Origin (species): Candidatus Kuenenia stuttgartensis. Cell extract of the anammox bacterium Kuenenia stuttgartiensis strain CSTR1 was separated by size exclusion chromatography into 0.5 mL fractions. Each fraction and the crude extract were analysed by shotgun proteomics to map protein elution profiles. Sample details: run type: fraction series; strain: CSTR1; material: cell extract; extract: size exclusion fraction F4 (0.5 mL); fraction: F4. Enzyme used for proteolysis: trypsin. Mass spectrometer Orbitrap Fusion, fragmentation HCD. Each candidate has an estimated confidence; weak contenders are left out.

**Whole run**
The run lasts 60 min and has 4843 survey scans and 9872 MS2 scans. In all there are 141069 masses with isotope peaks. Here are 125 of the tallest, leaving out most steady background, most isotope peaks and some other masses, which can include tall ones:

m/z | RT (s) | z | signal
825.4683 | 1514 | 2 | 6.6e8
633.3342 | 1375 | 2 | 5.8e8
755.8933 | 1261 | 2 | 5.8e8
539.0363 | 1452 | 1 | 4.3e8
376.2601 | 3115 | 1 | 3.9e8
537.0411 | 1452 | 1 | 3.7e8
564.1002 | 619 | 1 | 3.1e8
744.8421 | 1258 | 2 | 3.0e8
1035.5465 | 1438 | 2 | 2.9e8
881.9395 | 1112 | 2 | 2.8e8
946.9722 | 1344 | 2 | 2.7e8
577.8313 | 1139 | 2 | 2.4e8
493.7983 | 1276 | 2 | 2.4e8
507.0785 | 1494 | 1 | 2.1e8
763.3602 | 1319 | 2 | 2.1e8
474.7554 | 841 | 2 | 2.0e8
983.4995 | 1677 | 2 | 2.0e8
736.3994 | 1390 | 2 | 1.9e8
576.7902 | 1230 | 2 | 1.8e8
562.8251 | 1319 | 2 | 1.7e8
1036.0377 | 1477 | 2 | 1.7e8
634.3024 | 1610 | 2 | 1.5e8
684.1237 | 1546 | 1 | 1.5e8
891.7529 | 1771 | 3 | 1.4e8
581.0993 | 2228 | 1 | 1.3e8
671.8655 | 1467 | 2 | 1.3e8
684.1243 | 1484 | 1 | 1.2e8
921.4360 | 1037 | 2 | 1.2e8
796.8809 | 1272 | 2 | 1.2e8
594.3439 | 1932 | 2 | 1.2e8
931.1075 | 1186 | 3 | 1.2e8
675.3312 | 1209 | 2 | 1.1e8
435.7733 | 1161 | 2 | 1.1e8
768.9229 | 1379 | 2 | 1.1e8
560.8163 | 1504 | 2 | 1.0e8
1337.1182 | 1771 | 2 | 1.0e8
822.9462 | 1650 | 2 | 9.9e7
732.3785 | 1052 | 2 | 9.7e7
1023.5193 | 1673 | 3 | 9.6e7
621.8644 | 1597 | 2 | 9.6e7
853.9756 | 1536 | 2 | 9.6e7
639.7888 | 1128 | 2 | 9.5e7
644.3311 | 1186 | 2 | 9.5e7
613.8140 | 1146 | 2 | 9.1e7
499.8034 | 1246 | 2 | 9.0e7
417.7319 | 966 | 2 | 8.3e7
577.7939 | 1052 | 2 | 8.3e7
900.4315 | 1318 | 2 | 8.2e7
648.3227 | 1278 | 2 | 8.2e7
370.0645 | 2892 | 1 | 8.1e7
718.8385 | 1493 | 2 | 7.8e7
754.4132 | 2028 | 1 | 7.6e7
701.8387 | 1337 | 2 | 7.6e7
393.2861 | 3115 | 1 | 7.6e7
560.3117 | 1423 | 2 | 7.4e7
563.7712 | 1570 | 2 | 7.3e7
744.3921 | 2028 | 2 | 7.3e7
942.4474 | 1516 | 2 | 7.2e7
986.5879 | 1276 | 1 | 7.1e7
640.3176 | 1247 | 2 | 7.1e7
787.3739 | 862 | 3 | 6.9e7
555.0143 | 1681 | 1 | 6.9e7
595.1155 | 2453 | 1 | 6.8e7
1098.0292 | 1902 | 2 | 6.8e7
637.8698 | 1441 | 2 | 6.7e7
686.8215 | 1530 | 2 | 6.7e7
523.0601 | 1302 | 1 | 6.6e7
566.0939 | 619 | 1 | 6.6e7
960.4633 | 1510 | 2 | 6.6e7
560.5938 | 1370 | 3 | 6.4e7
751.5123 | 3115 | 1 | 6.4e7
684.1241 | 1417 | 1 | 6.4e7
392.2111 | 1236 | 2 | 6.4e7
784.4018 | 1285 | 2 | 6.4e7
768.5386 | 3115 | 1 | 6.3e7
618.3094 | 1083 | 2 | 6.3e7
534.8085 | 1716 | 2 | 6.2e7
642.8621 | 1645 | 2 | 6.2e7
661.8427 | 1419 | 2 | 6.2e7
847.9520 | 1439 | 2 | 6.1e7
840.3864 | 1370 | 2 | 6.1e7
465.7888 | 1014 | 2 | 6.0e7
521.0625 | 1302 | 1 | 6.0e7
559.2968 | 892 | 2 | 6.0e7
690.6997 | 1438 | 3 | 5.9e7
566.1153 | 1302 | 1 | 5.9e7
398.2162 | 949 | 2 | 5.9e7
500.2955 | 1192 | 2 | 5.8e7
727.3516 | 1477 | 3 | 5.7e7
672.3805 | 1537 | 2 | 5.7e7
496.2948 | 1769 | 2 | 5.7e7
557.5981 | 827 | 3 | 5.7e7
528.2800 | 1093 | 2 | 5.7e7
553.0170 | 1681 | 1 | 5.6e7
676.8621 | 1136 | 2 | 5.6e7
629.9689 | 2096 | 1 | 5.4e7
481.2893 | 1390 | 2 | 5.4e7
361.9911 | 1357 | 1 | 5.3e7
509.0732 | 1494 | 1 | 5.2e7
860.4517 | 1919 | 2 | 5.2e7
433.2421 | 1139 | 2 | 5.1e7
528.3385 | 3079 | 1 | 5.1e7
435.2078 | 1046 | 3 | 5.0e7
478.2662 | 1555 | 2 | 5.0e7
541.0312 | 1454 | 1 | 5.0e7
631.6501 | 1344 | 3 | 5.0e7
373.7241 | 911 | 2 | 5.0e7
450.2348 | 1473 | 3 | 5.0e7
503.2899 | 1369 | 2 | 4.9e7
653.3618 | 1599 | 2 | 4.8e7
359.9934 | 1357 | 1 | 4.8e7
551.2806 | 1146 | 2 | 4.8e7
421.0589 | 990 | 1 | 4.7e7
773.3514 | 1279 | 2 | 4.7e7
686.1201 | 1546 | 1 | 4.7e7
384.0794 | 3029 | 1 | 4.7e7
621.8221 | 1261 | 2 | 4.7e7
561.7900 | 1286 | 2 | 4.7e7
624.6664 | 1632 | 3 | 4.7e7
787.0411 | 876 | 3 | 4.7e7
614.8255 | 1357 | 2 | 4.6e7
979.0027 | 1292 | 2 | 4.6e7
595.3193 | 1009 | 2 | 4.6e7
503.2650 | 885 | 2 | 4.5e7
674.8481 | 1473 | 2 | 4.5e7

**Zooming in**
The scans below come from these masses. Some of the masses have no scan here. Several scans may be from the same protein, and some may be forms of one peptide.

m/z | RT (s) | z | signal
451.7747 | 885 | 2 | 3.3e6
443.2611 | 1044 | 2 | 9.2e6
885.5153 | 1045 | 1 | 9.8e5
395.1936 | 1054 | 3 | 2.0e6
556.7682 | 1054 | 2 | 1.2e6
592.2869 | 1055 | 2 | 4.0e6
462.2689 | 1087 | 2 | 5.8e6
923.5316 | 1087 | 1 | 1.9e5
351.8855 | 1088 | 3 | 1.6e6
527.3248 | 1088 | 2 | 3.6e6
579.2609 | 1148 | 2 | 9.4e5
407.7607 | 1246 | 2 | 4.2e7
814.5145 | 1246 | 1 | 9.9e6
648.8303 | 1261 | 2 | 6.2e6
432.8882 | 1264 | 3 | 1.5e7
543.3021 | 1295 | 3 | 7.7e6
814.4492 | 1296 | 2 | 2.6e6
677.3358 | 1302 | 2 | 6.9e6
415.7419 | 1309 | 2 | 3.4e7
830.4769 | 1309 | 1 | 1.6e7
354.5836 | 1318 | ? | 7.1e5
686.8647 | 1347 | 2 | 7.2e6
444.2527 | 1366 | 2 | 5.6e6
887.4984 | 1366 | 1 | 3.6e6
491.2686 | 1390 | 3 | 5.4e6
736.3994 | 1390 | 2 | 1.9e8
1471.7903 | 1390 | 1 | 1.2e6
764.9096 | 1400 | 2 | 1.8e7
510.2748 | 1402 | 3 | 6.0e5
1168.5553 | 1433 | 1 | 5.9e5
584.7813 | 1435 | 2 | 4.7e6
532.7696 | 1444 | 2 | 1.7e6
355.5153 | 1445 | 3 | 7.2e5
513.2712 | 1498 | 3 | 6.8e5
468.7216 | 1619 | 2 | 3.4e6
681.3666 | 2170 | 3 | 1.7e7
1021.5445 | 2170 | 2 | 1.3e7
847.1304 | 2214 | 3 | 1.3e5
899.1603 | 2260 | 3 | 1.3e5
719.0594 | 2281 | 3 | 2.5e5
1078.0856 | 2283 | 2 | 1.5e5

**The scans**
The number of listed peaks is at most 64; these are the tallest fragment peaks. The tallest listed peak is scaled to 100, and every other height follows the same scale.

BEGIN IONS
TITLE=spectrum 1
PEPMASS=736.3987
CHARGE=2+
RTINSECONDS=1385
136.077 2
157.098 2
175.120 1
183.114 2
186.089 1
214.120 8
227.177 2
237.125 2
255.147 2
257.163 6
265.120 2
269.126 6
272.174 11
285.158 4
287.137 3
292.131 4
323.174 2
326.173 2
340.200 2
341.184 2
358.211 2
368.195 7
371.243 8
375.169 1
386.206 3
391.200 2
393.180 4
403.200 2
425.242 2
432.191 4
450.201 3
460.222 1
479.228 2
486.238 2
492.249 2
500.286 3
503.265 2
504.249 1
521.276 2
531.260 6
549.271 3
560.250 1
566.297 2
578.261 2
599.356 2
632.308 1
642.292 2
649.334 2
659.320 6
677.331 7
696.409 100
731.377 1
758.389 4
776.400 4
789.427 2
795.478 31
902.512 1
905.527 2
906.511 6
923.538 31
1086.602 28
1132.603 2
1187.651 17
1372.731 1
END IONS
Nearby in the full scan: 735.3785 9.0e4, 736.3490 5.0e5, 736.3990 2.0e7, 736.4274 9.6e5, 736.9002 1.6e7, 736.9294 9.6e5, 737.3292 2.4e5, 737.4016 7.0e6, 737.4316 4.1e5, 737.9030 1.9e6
Fragment ions:
ion	m/z
immonium Y	136.077
b2	157.098
y1	175.120
int(GGA)	186.089
b3	214.120
int(TY-CO)	237.125
y2-NH3	255.147
a4	257.163
int(TY)	265.120
y2	272.174
b4	285.158
int(GGAT)	287.137
int(YQ)	292.131
int(PVE)	326.173
a5	358.211
b5-H2O	368.195
y3	371.243
int(TYQ-H2O)	375.169
b5	386.206
int(YQV)	391.200
int(TYQ)	393.180
int(VPVE)	425.242
int(TYQV)	492.249
y4	500.286
a6	521.276
b6-H2O	531.260
b6	549.271
y5	599.356
a7	649.334
b7-H2O	659.320
b7	677.331
y6	696.409
b8-H2O	758.389
b8	776.400
y7	795.478
y8-H2O	905.527
y8-NH3	906.511
y8	923.538
y9	1086.602
y10	1187.651
y13	1372.731
Interpretation: VGGATYQVPVEVPR (very high, 99%)

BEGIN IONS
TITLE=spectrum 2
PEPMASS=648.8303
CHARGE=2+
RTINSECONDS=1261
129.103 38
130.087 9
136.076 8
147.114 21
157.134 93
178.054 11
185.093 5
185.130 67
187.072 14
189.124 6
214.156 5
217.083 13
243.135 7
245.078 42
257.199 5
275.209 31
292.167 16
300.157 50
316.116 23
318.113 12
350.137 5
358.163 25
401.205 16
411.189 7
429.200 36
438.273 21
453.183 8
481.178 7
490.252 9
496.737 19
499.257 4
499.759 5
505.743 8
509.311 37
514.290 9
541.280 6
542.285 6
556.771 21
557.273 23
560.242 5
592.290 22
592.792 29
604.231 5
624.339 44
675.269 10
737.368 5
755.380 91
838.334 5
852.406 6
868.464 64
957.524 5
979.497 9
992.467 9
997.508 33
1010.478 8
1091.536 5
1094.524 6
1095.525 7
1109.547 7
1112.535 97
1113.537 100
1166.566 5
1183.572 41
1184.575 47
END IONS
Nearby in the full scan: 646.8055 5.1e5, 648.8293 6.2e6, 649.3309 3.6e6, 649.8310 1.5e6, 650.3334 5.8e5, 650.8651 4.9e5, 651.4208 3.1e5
Fragment ions:
ion	m/z
y1-H2O	129.103
y1-NH3	130.087
immonium Y	136.076
y1	147.114
a2	157.134
b2	185.130
int(AD)	187.072
int(DE-CO)	217.083
int(EL)	243.135
int(DE)	245.078
y2-H2O	257.199
y2	275.209
int(YK)	292.167
b3	300.157
int(ADE)	316.116
int(MDA)	318.113
int(DAY)	350.137
int(DEL)	358.163
a4	401.205
b4-H2O	411.189
b4	429.200
y3	438.273
int(MDAY)	481.178
y8-H2O²⁺	490.252
y8²⁺	499.257
y8²⁺ 13C	499.759
y4	509.311
a5	514.290
b5	542.285
y9²⁺	556.771
y9²⁺ 13C	557.273
y10²⁺	592.290
y10²⁺ 13C	592.792
y5	624.339
y6-H2O	737.368
y6	755.380
y7	868.464
y8-H2O	979.497
y8	997.508
y9-H2O	1094.524
y9-H2O 13C	1095.525
y9	1112.535
y9 13C	1113.537
y10	1183.572
y10 13C	1184.575
Interpretation: LADELMDAYKK (very high, 99%)

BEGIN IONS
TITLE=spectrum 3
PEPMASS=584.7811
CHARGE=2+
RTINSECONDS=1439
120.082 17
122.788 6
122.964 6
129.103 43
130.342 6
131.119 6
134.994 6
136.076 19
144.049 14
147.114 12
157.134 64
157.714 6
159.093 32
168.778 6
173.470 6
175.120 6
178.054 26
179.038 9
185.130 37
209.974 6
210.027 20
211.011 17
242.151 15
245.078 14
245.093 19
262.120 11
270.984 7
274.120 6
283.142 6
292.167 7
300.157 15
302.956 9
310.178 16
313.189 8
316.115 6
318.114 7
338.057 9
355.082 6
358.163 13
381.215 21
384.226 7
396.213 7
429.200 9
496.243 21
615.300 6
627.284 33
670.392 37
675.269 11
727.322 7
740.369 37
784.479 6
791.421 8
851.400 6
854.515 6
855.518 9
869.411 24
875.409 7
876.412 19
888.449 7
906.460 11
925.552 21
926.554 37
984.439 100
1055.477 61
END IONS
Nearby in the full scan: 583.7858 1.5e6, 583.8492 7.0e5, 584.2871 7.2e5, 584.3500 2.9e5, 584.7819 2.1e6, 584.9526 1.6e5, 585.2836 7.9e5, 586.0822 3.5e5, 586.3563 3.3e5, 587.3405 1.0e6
Against scan 2, this peptide measures about 128.10 Da lighter. Recurring here: scan 2's b2, b3, b4 and y1. Moved by the same mass: scan 2's y3 to 310.178 (y2 here), y4 to 381.215 (y3 here), y5 to 496.243 (y4 here), y6 to 627.284 (y5 here), y7 to 740.369 (y6 here).
Fragment ions:
ion	m/z
y1-H2O	129.103
immonium Y	136.076
y1	147.114
a2	157.134
b2	185.130
int(DE)	245.078
y2-H2O	292.167
b3	300.157
y2	310.178
int(ADE)	316.115
int(MDA)	318.114
int(DEL)	358.163
y3	381.215
b4	429.200
y4	496.243
y5	627.284
y6	740.369
y7-H2O	851.400
y7	869.411
y8	984.439
y9	1055.477
Interpretation: LADELMDAYK (very high, 99%)
Another precursor seems to contribute: IQAAIPIVGER (2+, m/z 583.85): y1 175.120, b2 242.151, b3 313.189, b4 384.226, y6 670.392, y8 854.515, y9 925.552

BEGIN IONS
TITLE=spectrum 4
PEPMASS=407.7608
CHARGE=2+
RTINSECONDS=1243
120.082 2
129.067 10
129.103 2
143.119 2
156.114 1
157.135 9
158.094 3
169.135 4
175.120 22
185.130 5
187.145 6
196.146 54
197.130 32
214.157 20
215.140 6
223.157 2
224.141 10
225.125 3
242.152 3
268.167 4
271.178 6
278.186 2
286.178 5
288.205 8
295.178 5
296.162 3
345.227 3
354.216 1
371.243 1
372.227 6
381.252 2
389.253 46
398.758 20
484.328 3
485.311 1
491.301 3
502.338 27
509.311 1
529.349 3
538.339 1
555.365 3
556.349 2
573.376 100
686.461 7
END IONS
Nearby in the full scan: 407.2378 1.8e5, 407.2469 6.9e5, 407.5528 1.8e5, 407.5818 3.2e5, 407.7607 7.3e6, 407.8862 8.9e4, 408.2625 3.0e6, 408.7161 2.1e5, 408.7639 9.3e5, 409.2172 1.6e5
Fragment ions:
ion	m/z
int(IA-CO)	157.135
y1-NH3	158.094
y1	175.120
int(IA)	185.130
int(LT-CO)	187.145
int(LT-H2O)	197.130
a2	214.157
int(LT)	215.140
b2-H2O	224.141
b2-NH3	225.125
b2	242.152
int(ALT-H2O)	268.167
y2-NH3	271.178
y5-H2O²⁺	278.186
int(ALT)	286.178
y2	288.205
b3-H2O	295.178
b3-NH3	296.162
y3-H2O	371.243
y3-NH3	372.227
y3	389.253
p-H2O²⁺	398.758
y4-H2O	484.328
y4-NH3	485.311
y4	502.338
b5-H2O	509.311
y5-H2O	555.365
y5-NH3	556.349
y5	573.376
y6	686.461
Interpretation: QIALTIR (very high, 99%)

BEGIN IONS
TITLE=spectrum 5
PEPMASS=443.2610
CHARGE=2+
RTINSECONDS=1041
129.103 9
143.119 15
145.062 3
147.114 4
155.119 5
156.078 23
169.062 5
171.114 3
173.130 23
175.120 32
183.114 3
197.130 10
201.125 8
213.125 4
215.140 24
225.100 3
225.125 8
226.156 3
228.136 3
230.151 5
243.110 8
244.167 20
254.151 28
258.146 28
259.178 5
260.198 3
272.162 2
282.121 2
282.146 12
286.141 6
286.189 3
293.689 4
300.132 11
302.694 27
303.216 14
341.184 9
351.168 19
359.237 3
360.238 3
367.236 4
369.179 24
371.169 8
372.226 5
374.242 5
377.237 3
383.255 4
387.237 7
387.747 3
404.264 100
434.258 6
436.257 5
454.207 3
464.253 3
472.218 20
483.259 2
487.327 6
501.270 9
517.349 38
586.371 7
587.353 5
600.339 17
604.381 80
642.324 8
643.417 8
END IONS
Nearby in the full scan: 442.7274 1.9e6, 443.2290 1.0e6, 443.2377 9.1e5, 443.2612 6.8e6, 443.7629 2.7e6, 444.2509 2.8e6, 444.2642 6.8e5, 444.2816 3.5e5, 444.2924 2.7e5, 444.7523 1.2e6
Fragment ions:
ion	m/z
int(GI-CO)	143.119
b2	169.062
int(GI)	171.114
int(IS-CO)	173.130
y1	175.120
int(IS-H2O)	183.114
int(IT-H2O)	197.130
int(IS)	201.125
int(IT)	215.140
int(TK)	230.151
a3	254.151
int(GIS)	258.146
y4²⁺	259.178
b3	282.146
y2-NH3	286.189
y5-H2O²⁺	293.689
y5²⁺	302.694
y2	303.216
a4	341.184
b4-H2O	351.168
y6²⁺	359.237
b4	369.179
y3-NH3	387.237
y7²⁺	387.747
y3	404.264
p-H2O²⁺	434.258
b5-H2O	464.253
y4	517.349
y5-H2O	586.371
y5-NH3	587.353
y5	604.381
Interpretation: (pyro)-QGISITKR (very high, 99%)

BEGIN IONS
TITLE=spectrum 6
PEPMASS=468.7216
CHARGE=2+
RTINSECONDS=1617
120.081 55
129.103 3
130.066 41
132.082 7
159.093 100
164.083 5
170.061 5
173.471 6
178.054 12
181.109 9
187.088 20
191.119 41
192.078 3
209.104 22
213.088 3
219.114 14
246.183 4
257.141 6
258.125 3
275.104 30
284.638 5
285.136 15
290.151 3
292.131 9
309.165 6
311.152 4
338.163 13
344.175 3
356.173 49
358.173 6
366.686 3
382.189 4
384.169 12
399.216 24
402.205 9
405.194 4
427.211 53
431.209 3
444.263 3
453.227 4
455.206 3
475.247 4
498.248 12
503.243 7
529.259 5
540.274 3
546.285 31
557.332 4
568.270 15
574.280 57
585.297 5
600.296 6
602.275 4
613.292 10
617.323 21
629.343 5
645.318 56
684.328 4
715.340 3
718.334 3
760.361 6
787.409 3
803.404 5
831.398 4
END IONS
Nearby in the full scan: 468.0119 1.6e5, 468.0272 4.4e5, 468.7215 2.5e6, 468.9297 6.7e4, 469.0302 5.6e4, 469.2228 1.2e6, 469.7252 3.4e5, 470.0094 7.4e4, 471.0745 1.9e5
Fragment ions:
ion	m/z
immonium F	120.081
immonium W	159.093
int(AH-CO)	181.109
a2	191.119
int(AH)	209.104
b2	219.114
int(HF-CO)	257.141
int(AW)	258.125
int(HF)	285.136
b3	290.151
y2	292.131
int(FAH)	356.173
a4	399.216
int(FAW)	405.194
b4	427.211
int(FAHF)	503.243
a5	546.285
b5	574.280
a6	617.323
b6	645.318
y6	718.334
a7	803.404
b7	831.398
Interpretation: AFAHFAWS (high, 95%)

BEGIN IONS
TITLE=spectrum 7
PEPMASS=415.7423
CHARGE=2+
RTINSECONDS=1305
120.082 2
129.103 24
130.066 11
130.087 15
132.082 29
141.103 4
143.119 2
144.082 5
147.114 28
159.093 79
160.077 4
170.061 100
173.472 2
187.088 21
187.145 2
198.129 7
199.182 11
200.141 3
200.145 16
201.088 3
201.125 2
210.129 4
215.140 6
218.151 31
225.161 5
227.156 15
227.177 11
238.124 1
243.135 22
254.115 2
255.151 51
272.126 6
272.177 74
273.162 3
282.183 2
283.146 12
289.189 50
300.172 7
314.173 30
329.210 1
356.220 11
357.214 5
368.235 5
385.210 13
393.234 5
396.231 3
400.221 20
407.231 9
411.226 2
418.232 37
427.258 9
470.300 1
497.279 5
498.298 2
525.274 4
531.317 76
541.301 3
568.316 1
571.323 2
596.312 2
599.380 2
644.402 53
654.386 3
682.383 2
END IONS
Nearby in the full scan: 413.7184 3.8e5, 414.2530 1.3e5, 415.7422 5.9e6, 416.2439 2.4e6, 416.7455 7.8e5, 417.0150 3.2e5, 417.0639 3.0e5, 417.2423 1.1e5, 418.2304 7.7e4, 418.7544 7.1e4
Fragment ions:
ion	m/z
y1-H2O	129.103
y1-NH3	130.087
y1	147.114
immonium W	159.093
int(II-CO)	199.182
y2-H2O	200.141
int(EA)	201.088
y2-NH3	201.125
int(IE-CO)	215.140
y2	218.151
int(II)	227.177
int(IE)	243.135
int(EAA-H2O)	254.115
int(EAA)	272.126
a2	272.177
y3	289.189
b2	300.172
int(IEA)	314.173
int(IIE)	356.220
int(IEAA)	385.210
y4-H2O	400.221
p-NH3²⁺	407.231
y4	418.232
int(IIEA)	427.258
y5	531.317
y6	644.402
Interpretation: WIIEAAK (very high, 99%)

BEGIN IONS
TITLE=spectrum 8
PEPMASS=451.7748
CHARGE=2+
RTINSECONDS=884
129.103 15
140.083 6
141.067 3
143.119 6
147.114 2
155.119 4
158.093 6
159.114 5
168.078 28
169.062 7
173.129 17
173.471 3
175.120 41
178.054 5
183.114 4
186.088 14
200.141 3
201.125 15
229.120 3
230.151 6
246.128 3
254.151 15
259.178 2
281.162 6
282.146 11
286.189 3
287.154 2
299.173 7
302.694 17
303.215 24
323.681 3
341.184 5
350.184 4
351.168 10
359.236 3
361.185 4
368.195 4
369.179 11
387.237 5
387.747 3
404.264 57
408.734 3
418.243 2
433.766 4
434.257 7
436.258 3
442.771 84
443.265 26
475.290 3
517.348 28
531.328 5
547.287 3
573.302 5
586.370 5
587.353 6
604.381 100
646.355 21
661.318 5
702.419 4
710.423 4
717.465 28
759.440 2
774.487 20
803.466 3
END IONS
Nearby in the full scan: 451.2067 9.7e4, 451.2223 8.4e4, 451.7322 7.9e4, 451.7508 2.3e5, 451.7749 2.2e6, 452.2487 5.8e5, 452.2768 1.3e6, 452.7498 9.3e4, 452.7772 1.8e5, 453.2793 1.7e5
Relative to scan 5, this peptide measures about 17.03 Da heavier. Shared peaks include scan 5's y2, y3, y4, y4²⁺, y5, y5²⁺, y6²⁺ and y7²⁺. Moved by the same mass: scan 5's b2 to 186.088, b3 to 299.173.
Fragment ions:
ion	m/z
a2	158.093
b2-H2O	168.078
b2-NH3	169.062
int(IS-CO)	173.129
y1	175.120
int(IS-H2O)	183.114
b2	186.088
int(IS)	201.125
int(TK)	230.151
y4²⁺	259.178
b3-H2O	281.162
b3-NH3	282.146
y2-NH3	286.189
b3	299.173
y5²⁺	302.694
y2	303.215
y6²⁺	359.236
b4-H2O	368.195
b4-NH3	369.179
y3-NH3	387.237
y7²⁺	387.747
y3	404.264
p-H2O²⁺	442.771
p-NH3²⁺	443.265
y4	517.348
y5-H2O	586.370
y5-NH3	587.353
y5	604.381
b7-H2O	710.423
y6	717.465
y7	774.487
Interpretation: QGISITKR (very high, 99%)

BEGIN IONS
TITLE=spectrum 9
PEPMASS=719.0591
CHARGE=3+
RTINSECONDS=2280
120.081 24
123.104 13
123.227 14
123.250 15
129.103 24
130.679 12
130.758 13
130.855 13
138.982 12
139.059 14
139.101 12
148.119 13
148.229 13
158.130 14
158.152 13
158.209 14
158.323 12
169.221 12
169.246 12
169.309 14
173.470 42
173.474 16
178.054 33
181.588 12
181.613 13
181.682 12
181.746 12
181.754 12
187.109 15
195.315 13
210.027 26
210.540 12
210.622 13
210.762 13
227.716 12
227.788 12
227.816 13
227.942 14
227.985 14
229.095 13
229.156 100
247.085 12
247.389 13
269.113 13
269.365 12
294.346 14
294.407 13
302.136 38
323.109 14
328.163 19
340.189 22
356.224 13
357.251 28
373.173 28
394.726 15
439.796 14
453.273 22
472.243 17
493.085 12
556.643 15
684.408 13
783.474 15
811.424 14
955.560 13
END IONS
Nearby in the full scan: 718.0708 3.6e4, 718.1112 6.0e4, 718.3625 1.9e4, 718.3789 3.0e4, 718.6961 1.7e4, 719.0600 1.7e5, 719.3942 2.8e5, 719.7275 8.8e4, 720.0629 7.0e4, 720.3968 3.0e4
Fragment ions:
ion	m/z
immonium F	120.081
b2	187.109
y2	229.156
b3	302.136
int(VNN)	328.163
int(PIE)	340.189
y3	357.251
int(SDVA)	373.173
int(PIEL)	453.273
b5	472.243
y6	684.408
y7	783.474
b8	811.424
y9	955.560
Interpretation: VSDVAPIELFETAVNNVKPL (high, 90%)

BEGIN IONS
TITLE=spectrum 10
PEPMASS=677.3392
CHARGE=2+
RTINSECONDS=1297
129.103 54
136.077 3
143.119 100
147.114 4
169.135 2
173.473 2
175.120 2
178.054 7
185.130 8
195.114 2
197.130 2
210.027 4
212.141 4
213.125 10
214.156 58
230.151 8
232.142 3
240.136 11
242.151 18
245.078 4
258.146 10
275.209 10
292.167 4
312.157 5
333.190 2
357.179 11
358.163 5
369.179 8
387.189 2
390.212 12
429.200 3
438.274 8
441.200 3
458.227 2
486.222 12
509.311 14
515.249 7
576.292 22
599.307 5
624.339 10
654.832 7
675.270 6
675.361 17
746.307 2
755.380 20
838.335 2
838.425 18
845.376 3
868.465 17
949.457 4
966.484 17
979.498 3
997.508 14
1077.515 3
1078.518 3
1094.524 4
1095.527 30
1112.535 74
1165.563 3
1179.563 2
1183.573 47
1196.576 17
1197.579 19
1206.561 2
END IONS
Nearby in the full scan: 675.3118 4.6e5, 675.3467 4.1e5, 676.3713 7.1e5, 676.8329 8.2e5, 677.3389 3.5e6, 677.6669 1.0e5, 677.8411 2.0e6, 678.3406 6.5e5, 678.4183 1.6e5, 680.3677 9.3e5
Relative to scan 2, this peptide measures about 57.02 Da heavier. Shared peaks include scan 2's y3, y4, y5, y6, y7, y8, y9 and y10. Shifted by that mass: scan 2's b2 to 242.151, b3 to 357.179, b4 to 486.222, b5 to 599.307.
Fragment ions:
ion	m/z
y1-H2O	129.103
immonium Y	136.077
a1	143.119
y1	147.114
a2	214.156
b2	242.151
int(DE)	245.078
y2	275.209
int(YK)	292.167
b3	357.179
int(DEL)	358.163
int(ADEL)	429.200
y3	438.274
a4	458.227
b4	486.222
y4	509.311
b5	599.307
y5	624.339
y6	755.380
b7	845.376
y7	868.465
y8-H2O	979.498
y8	997.508
y9-H2O	1094.524
y9	1112.535
y10-H2O	1165.563
y10	1183.573
Interpretation: (cam)-LADELMDAYKK (moderate, 70%)

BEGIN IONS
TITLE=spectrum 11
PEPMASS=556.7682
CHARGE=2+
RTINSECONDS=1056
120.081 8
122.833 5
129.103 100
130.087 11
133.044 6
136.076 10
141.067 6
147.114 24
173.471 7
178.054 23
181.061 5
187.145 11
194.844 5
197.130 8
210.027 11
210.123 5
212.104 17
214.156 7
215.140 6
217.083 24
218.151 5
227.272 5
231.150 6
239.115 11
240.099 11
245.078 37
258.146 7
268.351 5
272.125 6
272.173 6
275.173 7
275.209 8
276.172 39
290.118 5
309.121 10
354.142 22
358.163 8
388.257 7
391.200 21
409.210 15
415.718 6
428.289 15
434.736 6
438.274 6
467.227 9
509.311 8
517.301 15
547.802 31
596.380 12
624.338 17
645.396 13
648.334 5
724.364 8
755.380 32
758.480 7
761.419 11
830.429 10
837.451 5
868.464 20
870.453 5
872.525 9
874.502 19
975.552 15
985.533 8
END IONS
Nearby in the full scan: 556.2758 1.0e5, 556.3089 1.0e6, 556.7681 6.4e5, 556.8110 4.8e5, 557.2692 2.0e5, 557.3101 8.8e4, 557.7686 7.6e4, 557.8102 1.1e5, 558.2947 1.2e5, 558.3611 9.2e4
Against scan 2, the neutral mass is about 184.12 Da lighter. The peaks in common include scan 2's y1, y2, y3, y4, y5, y6 and y7. Shifted by that mass: scan 2's b4 to 245.078 (b2 here), b5 to 358.163 (b3 here).
Fragment ions:
ion	m/z
y1-H2O	129.103
y1-NH3	130.087
immonium Y	136.076
y1	147.114
a2	217.083
b2	245.078
y2	275.209
b3	358.163
y7²⁺	434.736
y3	438.274
y4	509.311
y5	624.338
y6	755.380
y7	868.464
Interpretation: DELMDAYKK (very high, 99%)

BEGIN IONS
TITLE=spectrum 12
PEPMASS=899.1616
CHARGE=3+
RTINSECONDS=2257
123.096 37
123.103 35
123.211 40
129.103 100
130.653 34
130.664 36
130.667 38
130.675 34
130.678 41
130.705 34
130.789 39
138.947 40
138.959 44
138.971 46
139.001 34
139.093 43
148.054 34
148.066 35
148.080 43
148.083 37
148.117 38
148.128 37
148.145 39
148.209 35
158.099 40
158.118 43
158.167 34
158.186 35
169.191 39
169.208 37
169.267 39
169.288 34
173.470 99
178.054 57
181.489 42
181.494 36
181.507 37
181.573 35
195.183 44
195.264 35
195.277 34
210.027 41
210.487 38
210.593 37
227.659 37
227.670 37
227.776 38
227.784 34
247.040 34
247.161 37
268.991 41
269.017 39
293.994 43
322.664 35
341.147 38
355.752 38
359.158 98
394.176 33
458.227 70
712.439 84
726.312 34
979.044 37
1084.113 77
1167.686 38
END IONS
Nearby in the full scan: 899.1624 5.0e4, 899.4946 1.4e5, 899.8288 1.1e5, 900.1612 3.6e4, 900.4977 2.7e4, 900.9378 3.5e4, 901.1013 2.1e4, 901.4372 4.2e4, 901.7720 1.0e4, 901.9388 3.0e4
Fragment ions:
ion	m/z
a1	129.103
b3-H2O	341.147
b3	359.158
b4	458.227
y6	712.439
y17²⁺	979.044
y19²⁺	1084.113
y10	1167.686
Interpretation: (cam)-VSDVAPIELFETAVNNVKPLVEVR (very low, 35%)

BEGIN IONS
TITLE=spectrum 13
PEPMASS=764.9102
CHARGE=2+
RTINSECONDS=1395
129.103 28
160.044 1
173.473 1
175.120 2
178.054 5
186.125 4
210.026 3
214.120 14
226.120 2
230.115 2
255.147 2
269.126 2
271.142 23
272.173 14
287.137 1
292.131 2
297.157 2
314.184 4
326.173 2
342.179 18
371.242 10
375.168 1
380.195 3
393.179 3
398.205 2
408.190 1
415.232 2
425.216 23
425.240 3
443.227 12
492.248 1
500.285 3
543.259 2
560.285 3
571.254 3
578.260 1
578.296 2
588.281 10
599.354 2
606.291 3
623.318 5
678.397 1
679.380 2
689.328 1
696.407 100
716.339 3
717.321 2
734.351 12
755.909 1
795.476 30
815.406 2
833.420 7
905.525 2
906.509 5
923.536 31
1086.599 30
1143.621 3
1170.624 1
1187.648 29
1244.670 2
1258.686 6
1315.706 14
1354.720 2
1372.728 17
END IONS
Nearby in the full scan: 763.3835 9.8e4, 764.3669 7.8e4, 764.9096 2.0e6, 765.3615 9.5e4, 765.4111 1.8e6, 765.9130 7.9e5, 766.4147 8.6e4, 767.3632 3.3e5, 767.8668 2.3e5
Against scan 1, the neutral mass is about 57.02 Da heavier. Recurring here: scan 1's y4, y5, y6, y7, y8, y9, y10 and y13. Moved by the same mass: that scan's b2 to 214.120, b3 to 271.142, b4 to 342.179, b5 to 443.227, b6 to 606.291.
Fragment ions:
ion	m/z
a1	129.103
y1	175.120
a2	186.125
b2	214.120
int(GAT)	230.115
y2-NH3	255.147
b3	271.142
y2	272.173
int(GGAT)	287.137
int(YQ)	292.131
a4	314.184
int(PVE)	326.173
b4	342.179
y3	371.242
int(TYQ-H2O)	375.168
int(TYQ)	393.179
a5	415.232
b5-H2O	425.216
int(VPVE)	425.240
b5	443.227
int(TYQV)	492.248
y4	500.285
a6	578.296
b6-H2O	588.281
y5	599.354
b6	606.291
y6-H2O	678.397
y6-NH3	679.380
y6	696.407
b7-H2O	716.339
b7-NH3	717.321
b7	734.351
p-H2O²⁺	755.909
y7	795.476
b8-H2O	815.406
b8	833.420
y8-H2O	905.525
y8-NH3	906.509
y8	923.536
y9	1086.599
y10-NH3	1170.624
y10	1187.648
y11	1258.686
y12	1315.706
y13	1372.728
Interpretation: (cam)-VGGATYQVPVEVPR (high, 85%)

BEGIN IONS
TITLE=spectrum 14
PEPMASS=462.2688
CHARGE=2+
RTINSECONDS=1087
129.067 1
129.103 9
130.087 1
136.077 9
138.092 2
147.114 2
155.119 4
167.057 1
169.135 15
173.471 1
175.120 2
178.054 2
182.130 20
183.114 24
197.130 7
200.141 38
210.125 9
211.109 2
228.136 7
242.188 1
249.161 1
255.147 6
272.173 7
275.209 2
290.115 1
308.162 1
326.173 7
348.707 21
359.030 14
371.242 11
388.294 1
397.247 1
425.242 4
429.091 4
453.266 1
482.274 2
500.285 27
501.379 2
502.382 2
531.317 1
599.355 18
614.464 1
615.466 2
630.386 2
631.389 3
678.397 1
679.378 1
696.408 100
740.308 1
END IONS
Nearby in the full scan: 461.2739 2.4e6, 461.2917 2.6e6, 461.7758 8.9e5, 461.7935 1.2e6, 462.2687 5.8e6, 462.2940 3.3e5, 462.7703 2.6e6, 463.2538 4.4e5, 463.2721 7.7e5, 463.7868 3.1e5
Compared with scan 1, this peptide measures about 548.26 Da lighter. The peaks in common include that scan's y1, y2, y3, y4, y5 and y6. Shifted by that mass: that scan's b8 to 228.136 (b2 here).
Fragment ions:
ion	m/z
int(VP-CO)	169.135
y1	175.120
int(VP)	197.130
a2	200.141
b2-H2O	210.125
b2-NH3	211.109
b2	228.136
y2-NH3	255.147
y2	272.173
b3-NH3	308.162
int(PVE)	326.173
y6²⁺	348.707
y3	371.242
int(VPVE)	425.242
p-H2O²⁺	453.266
y4-H2O	482.274
y4	500.285
y5	599.355
y6-H2O	678.397
y6-NH3	679.378
y6	696.408
Interpretation: QVPVEVPR (very high, 99%)

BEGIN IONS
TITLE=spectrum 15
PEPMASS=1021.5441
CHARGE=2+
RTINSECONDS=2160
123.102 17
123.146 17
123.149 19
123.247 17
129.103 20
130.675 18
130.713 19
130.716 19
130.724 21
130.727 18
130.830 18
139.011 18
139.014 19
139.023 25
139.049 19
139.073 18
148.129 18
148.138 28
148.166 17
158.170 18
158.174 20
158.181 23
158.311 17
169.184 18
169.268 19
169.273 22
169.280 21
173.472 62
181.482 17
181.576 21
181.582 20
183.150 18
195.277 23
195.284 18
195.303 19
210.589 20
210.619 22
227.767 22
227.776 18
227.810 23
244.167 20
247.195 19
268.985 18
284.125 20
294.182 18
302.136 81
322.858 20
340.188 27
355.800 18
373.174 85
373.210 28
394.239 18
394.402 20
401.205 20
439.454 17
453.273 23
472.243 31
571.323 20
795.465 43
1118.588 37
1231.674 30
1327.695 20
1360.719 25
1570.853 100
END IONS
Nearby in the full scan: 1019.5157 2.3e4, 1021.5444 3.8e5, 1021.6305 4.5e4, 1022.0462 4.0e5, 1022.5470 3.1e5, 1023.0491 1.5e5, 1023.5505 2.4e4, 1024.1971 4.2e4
Compared with scan 9, this peptide measures about 113.08 Da lighter. Recurring here: that scan's b3 and b5. Moved by the same mass: that scan's y3 to 244.167 (y2 here), y6 to 571.323 (y5 here).
Fragment ions:
ion	m/z
y2	244.167
b3-H2O	284.125
b3	302.136
int(PIE)	340.188
int(SDVA)	373.174
a4	373.210
b4	401.205
int(PIEL)	453.273
b5	472.243
y5	571.323
y10	1118.588
y11	1231.674
y12	1360.719
y14	1570.853
Interpretation: VSDVAPIELFETAVNNVKP (high, 90%)

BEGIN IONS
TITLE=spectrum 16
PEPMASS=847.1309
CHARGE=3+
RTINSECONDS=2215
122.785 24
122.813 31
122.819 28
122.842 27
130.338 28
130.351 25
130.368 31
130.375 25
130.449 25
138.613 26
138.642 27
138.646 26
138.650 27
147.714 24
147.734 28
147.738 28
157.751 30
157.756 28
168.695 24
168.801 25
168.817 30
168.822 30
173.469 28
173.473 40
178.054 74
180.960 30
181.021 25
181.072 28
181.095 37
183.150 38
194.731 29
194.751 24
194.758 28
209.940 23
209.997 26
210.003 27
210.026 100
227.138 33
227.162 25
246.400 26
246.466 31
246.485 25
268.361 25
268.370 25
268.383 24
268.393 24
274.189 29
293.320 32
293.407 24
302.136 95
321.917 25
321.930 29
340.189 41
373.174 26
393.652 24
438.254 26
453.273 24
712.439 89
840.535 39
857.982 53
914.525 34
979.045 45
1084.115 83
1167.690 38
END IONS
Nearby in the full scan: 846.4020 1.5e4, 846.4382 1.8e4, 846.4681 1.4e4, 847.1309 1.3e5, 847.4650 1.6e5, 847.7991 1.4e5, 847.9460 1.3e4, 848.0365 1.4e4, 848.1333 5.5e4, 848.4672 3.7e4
Fragment ions:
ion	m/z
y2	274.189
b3	302.136
int(PIE)	340.189
b4	373.174
int(PIEL)	453.273
y6	712.439
y7	840.535
y15²⁺	857.982
y16²⁺	914.525
y17²⁺	979.045
y19²⁺	1084.115
y10	1167.690
Interpretation: SDVAPIELFETAVNNVKPLVEVR (high, 90%)

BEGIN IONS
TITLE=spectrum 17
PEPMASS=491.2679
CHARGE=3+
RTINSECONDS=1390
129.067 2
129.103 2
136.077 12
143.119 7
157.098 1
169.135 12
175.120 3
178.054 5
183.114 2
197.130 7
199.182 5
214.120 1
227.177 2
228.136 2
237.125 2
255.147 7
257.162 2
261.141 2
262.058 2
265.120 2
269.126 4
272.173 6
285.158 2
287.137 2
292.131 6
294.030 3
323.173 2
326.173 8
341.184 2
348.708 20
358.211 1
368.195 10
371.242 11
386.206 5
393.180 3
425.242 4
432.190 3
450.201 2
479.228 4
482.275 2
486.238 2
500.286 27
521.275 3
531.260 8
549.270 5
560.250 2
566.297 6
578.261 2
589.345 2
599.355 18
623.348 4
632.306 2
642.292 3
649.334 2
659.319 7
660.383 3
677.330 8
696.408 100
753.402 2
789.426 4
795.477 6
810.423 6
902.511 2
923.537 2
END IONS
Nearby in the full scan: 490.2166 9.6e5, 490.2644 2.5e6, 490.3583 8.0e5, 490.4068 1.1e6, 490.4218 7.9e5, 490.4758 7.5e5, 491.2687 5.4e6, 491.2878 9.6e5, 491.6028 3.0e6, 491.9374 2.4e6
Same neutral mass as scan 1, in a different charge state and at about the same time. The peaks in common include that scan's y1, y2, y3, y4, y5, y6, y7 and y8.
Fragment ions:
ion	m/z
int(GA)	129.067
a2	129.103
immonium Y	136.077
b2	157.098
int(VP-CO)	169.135
y1	175.120
int(VP)	197.130
b3	214.120
int(QV)	228.136
int(TY-CO)	237.125
y2-NH3	255.147
a4	257.162
int(TY)	265.120
y2	272.173
b4	285.158
int(GGAT)	287.137
int(YQ)	292.131
int(PVE)	326.173
y6²⁺	348.708
a5	358.211
b5-H2O	368.195
y3	371.242
b5	386.206
int(TYQ)	393.180
int(VPVE)	425.242
y4-H2O	482.275
y4	500.286
a6	521.275
b6-H2O	531.260
b6	549.270
y5	599.355
a7	649.334
b7-H2O	659.319
b7	677.330
y6	696.408
y7	795.477
y8	923.537
Interpretation: VGGATYQVPVEVPR (very high, 99%)
Another precursor seems to contribute: LLLTEIEAGQTRK (3+, m/z 491.29): b2 227.177, y5 589.345, y6 660.383, y7 789.426, y8 902.511

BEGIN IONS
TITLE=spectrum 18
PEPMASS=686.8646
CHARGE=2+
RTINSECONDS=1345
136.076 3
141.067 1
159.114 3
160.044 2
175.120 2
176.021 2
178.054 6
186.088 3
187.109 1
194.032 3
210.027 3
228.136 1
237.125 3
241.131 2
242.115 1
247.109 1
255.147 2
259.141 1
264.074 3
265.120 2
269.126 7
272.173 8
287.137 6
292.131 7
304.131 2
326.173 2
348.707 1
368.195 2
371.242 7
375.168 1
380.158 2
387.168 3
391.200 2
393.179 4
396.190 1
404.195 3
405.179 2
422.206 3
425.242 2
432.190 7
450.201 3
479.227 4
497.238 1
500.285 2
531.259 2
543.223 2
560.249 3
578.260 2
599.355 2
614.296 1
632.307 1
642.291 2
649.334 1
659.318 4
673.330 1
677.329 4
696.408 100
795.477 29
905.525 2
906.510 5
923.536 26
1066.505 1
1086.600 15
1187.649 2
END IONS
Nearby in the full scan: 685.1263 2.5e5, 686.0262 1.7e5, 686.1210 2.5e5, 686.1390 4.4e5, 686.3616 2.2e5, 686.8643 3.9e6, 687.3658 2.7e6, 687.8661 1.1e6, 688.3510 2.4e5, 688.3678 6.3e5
Compared with scan 17, the neutral mass is about 99.07 Da lighter. Recurring here: that scan's y2, y3, y4, y5, y6, y6²⁺, y7 and y8. Moved by the same mass: scan 17's b4 to 186.088 (b3 here), b5 to 287.137 (b4 here), b6 to 450.201 (b5 here), b7 to 578.260 (b6 here).
Fragment ions:
ion	m/z
immonium Y	136.076
y1	175.120
b3	186.088
int(QV)	228.136
int(TY-CO)	237.125
int(TY-H2O)	247.109
y2-NH3	255.147
a4	259.141
int(TY)	265.120
b4-H2O	269.126
y2	272.173
b4	287.137
int(YQ)	292.131
int(PVE)	326.173
y6²⁺	348.707
y3	371.242
int(TYQ-H2O)	375.168
int(YQV)	391.200
int(TYQ)	393.179
a5	422.206
int(VPVE)	425.242
b5-H2O	432.190
b5	450.201
y4	500.285
b6-H2O	560.249
b6	578.260
y5	599.355
a7	649.334
b7-H2O	659.318
b7	677.329
y6	696.408
y7	795.477
y8-H2O	905.525
y8-NH3	906.510
y8	923.536
y9	1086.600
y10	1187.649
Interpretation: GGATYQVPVEVPR (very high, 99%)

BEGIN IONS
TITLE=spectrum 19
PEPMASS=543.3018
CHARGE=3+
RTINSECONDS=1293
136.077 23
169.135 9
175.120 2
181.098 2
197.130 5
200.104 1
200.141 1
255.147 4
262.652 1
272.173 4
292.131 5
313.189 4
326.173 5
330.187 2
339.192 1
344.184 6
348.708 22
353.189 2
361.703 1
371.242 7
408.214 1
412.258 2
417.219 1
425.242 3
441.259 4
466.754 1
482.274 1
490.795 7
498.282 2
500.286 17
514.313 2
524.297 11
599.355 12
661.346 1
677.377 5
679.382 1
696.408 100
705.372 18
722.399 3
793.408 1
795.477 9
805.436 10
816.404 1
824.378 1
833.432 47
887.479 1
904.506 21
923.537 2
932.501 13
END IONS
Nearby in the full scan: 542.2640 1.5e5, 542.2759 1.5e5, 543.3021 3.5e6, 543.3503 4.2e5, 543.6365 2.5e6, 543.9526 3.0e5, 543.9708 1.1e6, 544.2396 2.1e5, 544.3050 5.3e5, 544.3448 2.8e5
Compared with scan 13, the neutral mass is about 99.08 Da heavier. Recurring here: that scan's y1, y2, y3, y4, y5, y6, y7 and y8. Moved by the same mass: scan 13's b4 to 441.259 (b5 here), b6 to 705.372 (b7 here), b7 to 833.432 (b8 here), b8 to 932.501 (b9 here).
Fragment ions:
ion	m/z
immonium Y	136.077
int(VP-CO)	169.135
y1	175.120
int(VP)	197.130
y2-NH3	255.147
b6-H2O²⁺	262.652
y2	272.173
int(YQ)	292.131
int(PVE)	326.173
b7-H2O²⁺	344.184
y6²⁺	348.708
b7²⁺	353.189
y3	371.242
b8-H2O²⁺	408.214
b8²⁺	417.219
int(VPVE)	425.242
b5	441.259
b9²⁺	466.754
y4-H2O	482.274
y4	500.286
b6-H2O	524.297
y5	599.355
a7	677.377
y6-NH3	679.382
y6	696.408
b7	705.372
y7	795.477
a8	805.436
b8-NH3	816.404
b8	833.432
a9	904.506
y8	923.537
b9	932.501
Interpretation: RVGGATYQVPVEVPR (very high, 99%)

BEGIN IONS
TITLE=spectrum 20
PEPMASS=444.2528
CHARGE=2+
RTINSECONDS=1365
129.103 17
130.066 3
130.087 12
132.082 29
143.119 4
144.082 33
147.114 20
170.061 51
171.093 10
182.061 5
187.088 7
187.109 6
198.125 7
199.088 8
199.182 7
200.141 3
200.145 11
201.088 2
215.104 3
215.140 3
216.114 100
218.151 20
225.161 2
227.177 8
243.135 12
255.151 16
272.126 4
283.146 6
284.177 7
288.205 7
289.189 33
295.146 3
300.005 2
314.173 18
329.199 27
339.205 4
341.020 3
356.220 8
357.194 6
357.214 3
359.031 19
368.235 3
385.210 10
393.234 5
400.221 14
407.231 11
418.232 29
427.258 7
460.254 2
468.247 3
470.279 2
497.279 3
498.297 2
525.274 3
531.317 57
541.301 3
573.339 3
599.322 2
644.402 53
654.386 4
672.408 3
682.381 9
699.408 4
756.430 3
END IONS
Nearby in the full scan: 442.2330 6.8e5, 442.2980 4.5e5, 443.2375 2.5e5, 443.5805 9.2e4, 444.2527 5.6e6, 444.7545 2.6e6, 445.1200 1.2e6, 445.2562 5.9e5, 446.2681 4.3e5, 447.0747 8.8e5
Against scan 7, this peptide measures about 57.02 Da heavier. Recurring here: that scan's y1, y2, y3, y4, y5 and y6. Shifted by that mass: scan 7's b2 to 357.194.
Fragment ions:
ion	m/z
y1-H2O	129.103
y1-NH3	130.087
y1	147.114
int(II-CO)	199.182
y2-H2O	200.141
int(EA)	201.088
int(IE-CO)	215.140
a1	216.114
y2	218.151
int(II)	227.177
int(IE)	243.135
int(EAA)	272.126
y3	289.189
int(IEA)	314.173
a2	329.199
int(IIE)	356.220
b2	357.194
int(IEAA)	385.210
y4-H2O	400.221
y4	418.232
int(IIEA)	427.258
b3	470.279
y5	531.317
b4	599.322
y6	644.402
Interpretation: (cam)-WIIEAAK (high, 90%)

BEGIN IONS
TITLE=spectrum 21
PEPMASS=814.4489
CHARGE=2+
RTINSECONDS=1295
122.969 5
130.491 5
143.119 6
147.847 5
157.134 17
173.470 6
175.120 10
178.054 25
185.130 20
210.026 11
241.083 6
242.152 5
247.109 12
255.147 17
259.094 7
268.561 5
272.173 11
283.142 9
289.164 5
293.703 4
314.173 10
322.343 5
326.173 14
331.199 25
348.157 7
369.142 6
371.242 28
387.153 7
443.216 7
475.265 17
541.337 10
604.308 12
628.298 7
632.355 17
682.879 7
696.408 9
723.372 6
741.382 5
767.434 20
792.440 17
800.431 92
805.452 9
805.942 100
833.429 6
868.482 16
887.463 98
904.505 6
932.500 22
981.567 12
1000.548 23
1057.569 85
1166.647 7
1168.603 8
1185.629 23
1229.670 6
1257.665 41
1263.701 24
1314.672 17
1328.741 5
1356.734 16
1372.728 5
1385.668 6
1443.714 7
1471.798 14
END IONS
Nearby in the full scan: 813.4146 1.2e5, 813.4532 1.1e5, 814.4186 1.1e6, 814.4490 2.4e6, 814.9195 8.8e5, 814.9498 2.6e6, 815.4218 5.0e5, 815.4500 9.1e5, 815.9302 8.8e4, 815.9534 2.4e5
Same neutral mass as scan 19, in a different charge state and at about the same time. The peaks in common include that scan's b8, b9, y1, y2, y3 and y6.
Fragment ions:
ion	m/z
y1	175.120
y2-NH3	255.147
y2	272.173
int(PVE)	326.173
y3	371.242
y6	696.408
p-H2O²⁺	805.452
p-NH3²⁺	805.942
b8	833.429
a9	904.505
b9	932.500
a12	1229.670
b12	1257.665
a13	1328.741
b13	1356.734
y13	1372.728
y14	1471.798
Interpretation: RVGGATYQVPVEVPR (very high, 99%)
Another precursor seems to contribute: ALEEQGLSPVESVNR (2+, m/z 814.42): b2 185.130, y2 289.164, b3 314.173, b4 443.216, y4 475.265, y5 604.308, b6 628.298, b7 741.382, y7 800.431, y8 887.463, y9 1000.548, y10 1057.569, y11 1185.629, y12 1314.672, y13 1443.714

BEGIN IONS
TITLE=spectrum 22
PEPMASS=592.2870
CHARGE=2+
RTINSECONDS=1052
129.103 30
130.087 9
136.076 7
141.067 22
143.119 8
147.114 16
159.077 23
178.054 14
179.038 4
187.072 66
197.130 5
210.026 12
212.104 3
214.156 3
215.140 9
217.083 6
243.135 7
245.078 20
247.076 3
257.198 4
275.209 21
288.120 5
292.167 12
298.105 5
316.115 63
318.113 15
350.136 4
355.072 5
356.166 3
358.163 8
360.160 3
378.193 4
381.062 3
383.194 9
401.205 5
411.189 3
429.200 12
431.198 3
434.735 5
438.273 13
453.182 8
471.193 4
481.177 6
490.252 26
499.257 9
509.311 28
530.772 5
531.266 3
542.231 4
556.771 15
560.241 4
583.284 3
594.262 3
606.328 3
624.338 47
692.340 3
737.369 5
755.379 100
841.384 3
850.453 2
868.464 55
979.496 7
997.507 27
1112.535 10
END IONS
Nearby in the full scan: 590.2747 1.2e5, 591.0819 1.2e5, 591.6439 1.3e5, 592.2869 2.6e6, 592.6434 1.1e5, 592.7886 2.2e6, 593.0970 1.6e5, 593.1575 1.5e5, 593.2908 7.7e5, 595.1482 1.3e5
Relative to scan 11, the neutral mass is about 71.04 Da heavier. The two peak together, so the shorter may have broken off the longer in the ion source. The peaks in common include scan 11's y1, y2, y3, y4, y5, y6, y7 and y7²⁺. Shifted by that mass: that scan's b2 to 316.115 (b3 here), b3 to 429.200 (b4 here).
Fragment ions:
ion	m/z
y1-H2O	129.103
y1-NH3	130.087
immonium Y	136.076
y1	147.114
a2	159.077
b2	187.072
int(EL-CO)	215.140
int(DE-CO)	217.083
int(EL)	243.135
int(DE)	245.078
int(MD)	247.076
y2-H2O	257.198
y2	275.209
a3	288.120
int(YK)	292.167
b3-H2O	298.105
b3	316.115
int(MDA)	318.113
int(DAY)	350.136
int(DEL)	358.163
int(LMD)	360.160
y6²⁺	378.193
a4	401.205
b4-H2O	411.189
b4	429.200
int(LMDA)	431.198
y7²⁺	434.735
y3	438.273
int(MDAY)	481.177
y8-H2O²⁺	490.252
y8²⁺	499.257
y4	509.311
b5-H2O	542.231
y9²⁺	556.771
b5	560.241
p-H2O²⁺	583.284
y5-H2O	606.328
y5	624.338
y6-H2O	737.369
y6	755.379
y7-H2O	850.453
y7	868.464
y8-H2O	979.496
y8	997.507
y9	1112.535
Interpretation: ADELMDAYKK (very high, 99%)

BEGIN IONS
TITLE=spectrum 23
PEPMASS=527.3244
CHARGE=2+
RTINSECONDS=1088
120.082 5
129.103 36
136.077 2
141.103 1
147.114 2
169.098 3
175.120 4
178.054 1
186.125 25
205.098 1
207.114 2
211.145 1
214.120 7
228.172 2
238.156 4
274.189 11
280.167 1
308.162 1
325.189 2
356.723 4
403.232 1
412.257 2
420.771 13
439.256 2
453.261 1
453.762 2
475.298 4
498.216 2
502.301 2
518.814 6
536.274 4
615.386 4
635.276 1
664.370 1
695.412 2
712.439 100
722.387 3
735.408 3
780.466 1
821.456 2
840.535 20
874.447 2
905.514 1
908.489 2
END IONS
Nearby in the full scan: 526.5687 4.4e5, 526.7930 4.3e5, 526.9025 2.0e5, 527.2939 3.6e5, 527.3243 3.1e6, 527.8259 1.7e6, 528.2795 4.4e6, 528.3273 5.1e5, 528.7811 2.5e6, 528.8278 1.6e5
Relative to scan 16, the neutral mass is about 1485.74 Da lighter. The peaks in common include scan 16's y2, y6 and y7.
Fragment ions:
ion	m/z
y1	175.120
a2	186.125
int(PL)	211.145
b2	214.120
int(VK)	228.172
y2	274.189
b3-NH3	325.189
y6²⁺	356.723
y3	403.232
y7-NH3²⁺	412.257
y7²⁺	420.771
int(PLVE)	439.256
y4	502.301
p-NH3²⁺	518.814
y5	615.386
y6-NH3	695.412
y6	712.439
b7	780.466
y7	840.535
Interpretation: NVKPLVEVR (very high, 99%)

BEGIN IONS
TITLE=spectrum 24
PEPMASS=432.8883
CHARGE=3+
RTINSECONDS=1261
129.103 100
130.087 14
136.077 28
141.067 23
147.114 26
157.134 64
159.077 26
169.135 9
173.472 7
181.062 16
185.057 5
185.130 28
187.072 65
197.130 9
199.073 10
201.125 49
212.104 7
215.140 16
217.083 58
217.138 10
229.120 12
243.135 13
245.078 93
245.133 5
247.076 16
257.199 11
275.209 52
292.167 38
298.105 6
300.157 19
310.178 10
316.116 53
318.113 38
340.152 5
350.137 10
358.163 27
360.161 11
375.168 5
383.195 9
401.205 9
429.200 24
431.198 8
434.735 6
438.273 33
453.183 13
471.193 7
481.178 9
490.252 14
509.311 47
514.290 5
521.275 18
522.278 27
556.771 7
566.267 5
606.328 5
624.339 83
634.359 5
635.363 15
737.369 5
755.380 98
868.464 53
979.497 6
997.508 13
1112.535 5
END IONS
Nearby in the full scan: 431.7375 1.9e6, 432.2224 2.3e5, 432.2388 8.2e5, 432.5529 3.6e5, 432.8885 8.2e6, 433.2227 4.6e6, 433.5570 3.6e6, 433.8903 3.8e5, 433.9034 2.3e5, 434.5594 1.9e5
Same neutral mass as scan 2, at another charge and at about the same time. The peaks in common include scan 2's y3, y4, y5, y6, y7, y8, y9 and y9²⁺.
Fragment ions:
ion	m/z
y1-H2O	129.103
y1-NH3	130.087
immonium Y	136.077
y1	147.114
a2	157.134
int(AD-CO)	159.077
b2	185.130
int(AD)	187.072
int(EL-CO)	215.140
int(DE-CO)	217.083
int(LM-CO)	217.138
int(EL)	243.135
int(DE)	245.078
int(LM)	245.133
int(MD)	247.076
y2-H2O	257.199
y2	275.209
int(YK)	292.167
int(ADE-H2O)	298.105
b3	300.157
int(ADE)	316.116
int(MDA)	318.113
int(DEL-H2O)	340.152
int(DAY)	350.137
int(DEL)	358.163
int(LMD)	360.161
a4	401.205
b4	429.200
int(LMDA)	431.198
y7²⁺	434.735
y3	438.273
int(MDAY)	481.178
y8-H2O²⁺	490.252
y4	509.311
y9²⁺	556.771
y5-H2O	606.328
y5	624.339
y6-H2O	737.369
y6	755.380
y7	868.464
y8-H2O	979.497
y8	997.508
y9	1112.535
Interpretation: LADELMDAYKK (very high, 99%)

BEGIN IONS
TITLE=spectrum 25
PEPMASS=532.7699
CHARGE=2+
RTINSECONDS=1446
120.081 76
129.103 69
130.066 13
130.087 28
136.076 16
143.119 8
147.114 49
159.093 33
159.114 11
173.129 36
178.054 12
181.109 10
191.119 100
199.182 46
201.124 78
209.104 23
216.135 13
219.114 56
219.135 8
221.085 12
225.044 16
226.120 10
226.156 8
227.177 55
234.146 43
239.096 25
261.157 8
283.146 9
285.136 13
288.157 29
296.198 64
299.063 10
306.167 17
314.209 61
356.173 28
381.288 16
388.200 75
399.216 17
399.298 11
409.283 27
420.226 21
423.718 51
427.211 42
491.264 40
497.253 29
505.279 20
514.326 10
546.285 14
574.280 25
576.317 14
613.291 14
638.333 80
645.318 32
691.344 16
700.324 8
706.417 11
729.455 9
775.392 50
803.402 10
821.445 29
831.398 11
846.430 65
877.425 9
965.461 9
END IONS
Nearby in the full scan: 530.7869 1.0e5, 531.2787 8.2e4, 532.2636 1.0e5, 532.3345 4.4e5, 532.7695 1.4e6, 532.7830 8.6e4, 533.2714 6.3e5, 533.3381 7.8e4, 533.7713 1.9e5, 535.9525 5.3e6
Against scan 6, this peptide measures about 128.10 Da heavier. Shared peaks include scan 6's b2, b4, b5, b6 and b7. Shifted by that mass: scan 6's y2 to 420.226 (y3 here), y6 to 846.430 (y7 here).
Fragment ions:
ion	m/z
immonium F	120.081
y1-H2O	129.103
y1-NH3	130.087
y1	147.114
immonium W	159.093
int(AH-CO)	181.109
a2	191.119
int(AH)	209.104
y2-H2O	216.135
b2	219.114
y2	234.146
int(HF)	285.136
int(FAH)	356.173
y6²⁺	388.200
a4	399.216
y3	420.226
y7²⁺	423.718
b4	427.211
y4	491.264
y8²⁺	497.253
a5	546.285
b5	574.280
y5	638.333
b6	645.318
y6	775.392
a7	803.402
b7	831.398
y7	846.430
Interpretation: AFAHFAWSK (very high, 99%)

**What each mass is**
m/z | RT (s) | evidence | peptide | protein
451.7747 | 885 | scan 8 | QGISITKR | rpsG
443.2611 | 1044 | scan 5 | (pyro)-QGISITKR | rpsG
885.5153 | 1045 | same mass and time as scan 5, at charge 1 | (pyro)-QGISITKR | rpsG
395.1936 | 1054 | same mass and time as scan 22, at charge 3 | ADELMDAYKK | rpsG
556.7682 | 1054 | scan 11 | DELMDAYKK | rpsG
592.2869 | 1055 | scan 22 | ADELMDAYKK | rpsG
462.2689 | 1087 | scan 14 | QVPVEVPR | rpsG
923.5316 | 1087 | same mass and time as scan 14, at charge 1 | QVPVEVPR | rpsG
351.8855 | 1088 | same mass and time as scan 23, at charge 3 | NVKPLVEVR | rpsG
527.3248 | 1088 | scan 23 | NVKPLVEVR | rpsG
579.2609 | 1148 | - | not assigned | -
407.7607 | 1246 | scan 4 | QIALTIR | rpsG
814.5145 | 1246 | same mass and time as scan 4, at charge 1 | QIALTIR | rpsG
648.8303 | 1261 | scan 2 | LADELMDAYKK | rpsG
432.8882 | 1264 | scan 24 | LADELMDAYKK | rpsG
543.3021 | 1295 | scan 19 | RVGGATYQVPVEVPR | rpsG
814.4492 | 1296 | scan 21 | RVGGATYQVPVEVPR | rpsG
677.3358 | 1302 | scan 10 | (cam)-LADELMDAYKK (uncertain) | rpsG, if the peptide is right
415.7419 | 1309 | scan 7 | WIIEAAK | rpsG
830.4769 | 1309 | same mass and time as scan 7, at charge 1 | WIIEAAK | rpsG
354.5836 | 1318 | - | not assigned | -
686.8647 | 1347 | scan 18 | GGATYQVPVEVPR | rpsG
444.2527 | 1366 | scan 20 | (cam)-WIIEAAK | rpsG
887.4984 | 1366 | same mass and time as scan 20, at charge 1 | (cam)-WIIEAAK | rpsG
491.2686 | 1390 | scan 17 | VGGATYQVPVEVPR | rpsG
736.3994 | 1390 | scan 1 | VGGATYQVPVEVPR | rpsG
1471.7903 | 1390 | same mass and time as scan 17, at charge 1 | VGGATYQVPVEVPR | rpsG
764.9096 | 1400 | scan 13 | (cam)-VGGATYQVPVEVPR | rpsG
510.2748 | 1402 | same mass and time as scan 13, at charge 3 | (cam)-VGGATYQVPVEVPR | rpsG
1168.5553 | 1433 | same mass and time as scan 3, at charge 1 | LADELMDAYK | rpsG
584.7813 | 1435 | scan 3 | LADELMDAYK | rpsG
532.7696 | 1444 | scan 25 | AFAHFAWSK | rpsG
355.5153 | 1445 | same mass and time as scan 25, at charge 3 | AFAHFAWSK | rpsG
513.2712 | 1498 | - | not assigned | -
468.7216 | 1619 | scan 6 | AFAHFAWS | rpsG
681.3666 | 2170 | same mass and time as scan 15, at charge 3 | VSDVAPIELFETAVNNVKP | rpsG
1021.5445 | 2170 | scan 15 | VSDVAPIELFETAVNNVKP | rpsG
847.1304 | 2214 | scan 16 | SDVAPIELFETAVNNVKPLVEVR | rpsG
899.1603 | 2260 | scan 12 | (cam)-VSDVAPIELFETAVNNVKPLVEVR (only a guess) | rpsG, if the peptide is right
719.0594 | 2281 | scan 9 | VSDVAPIELFETAVNNVKPL | rpsG
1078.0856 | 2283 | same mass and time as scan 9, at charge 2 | VSDVAPIELFETAVNNVKPL | rpsG

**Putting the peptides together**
- Scans 1, 2, 3, 4, 5, 6, 7, 8, 9, 11, 13, 14, 15, 16, 17, 18, 19, 20, 21, 22, 23, 24 and 25: 17 peptides of Small ribosomal subunit protein uS7 (rpsG, Q1Q142, Kuenenia stuttgartiensis). These scans cover residues 54-77, 80-94, 97-110, 121-139 and 151-159 of its 160 residues. Scans 10 and 12 may belong here too.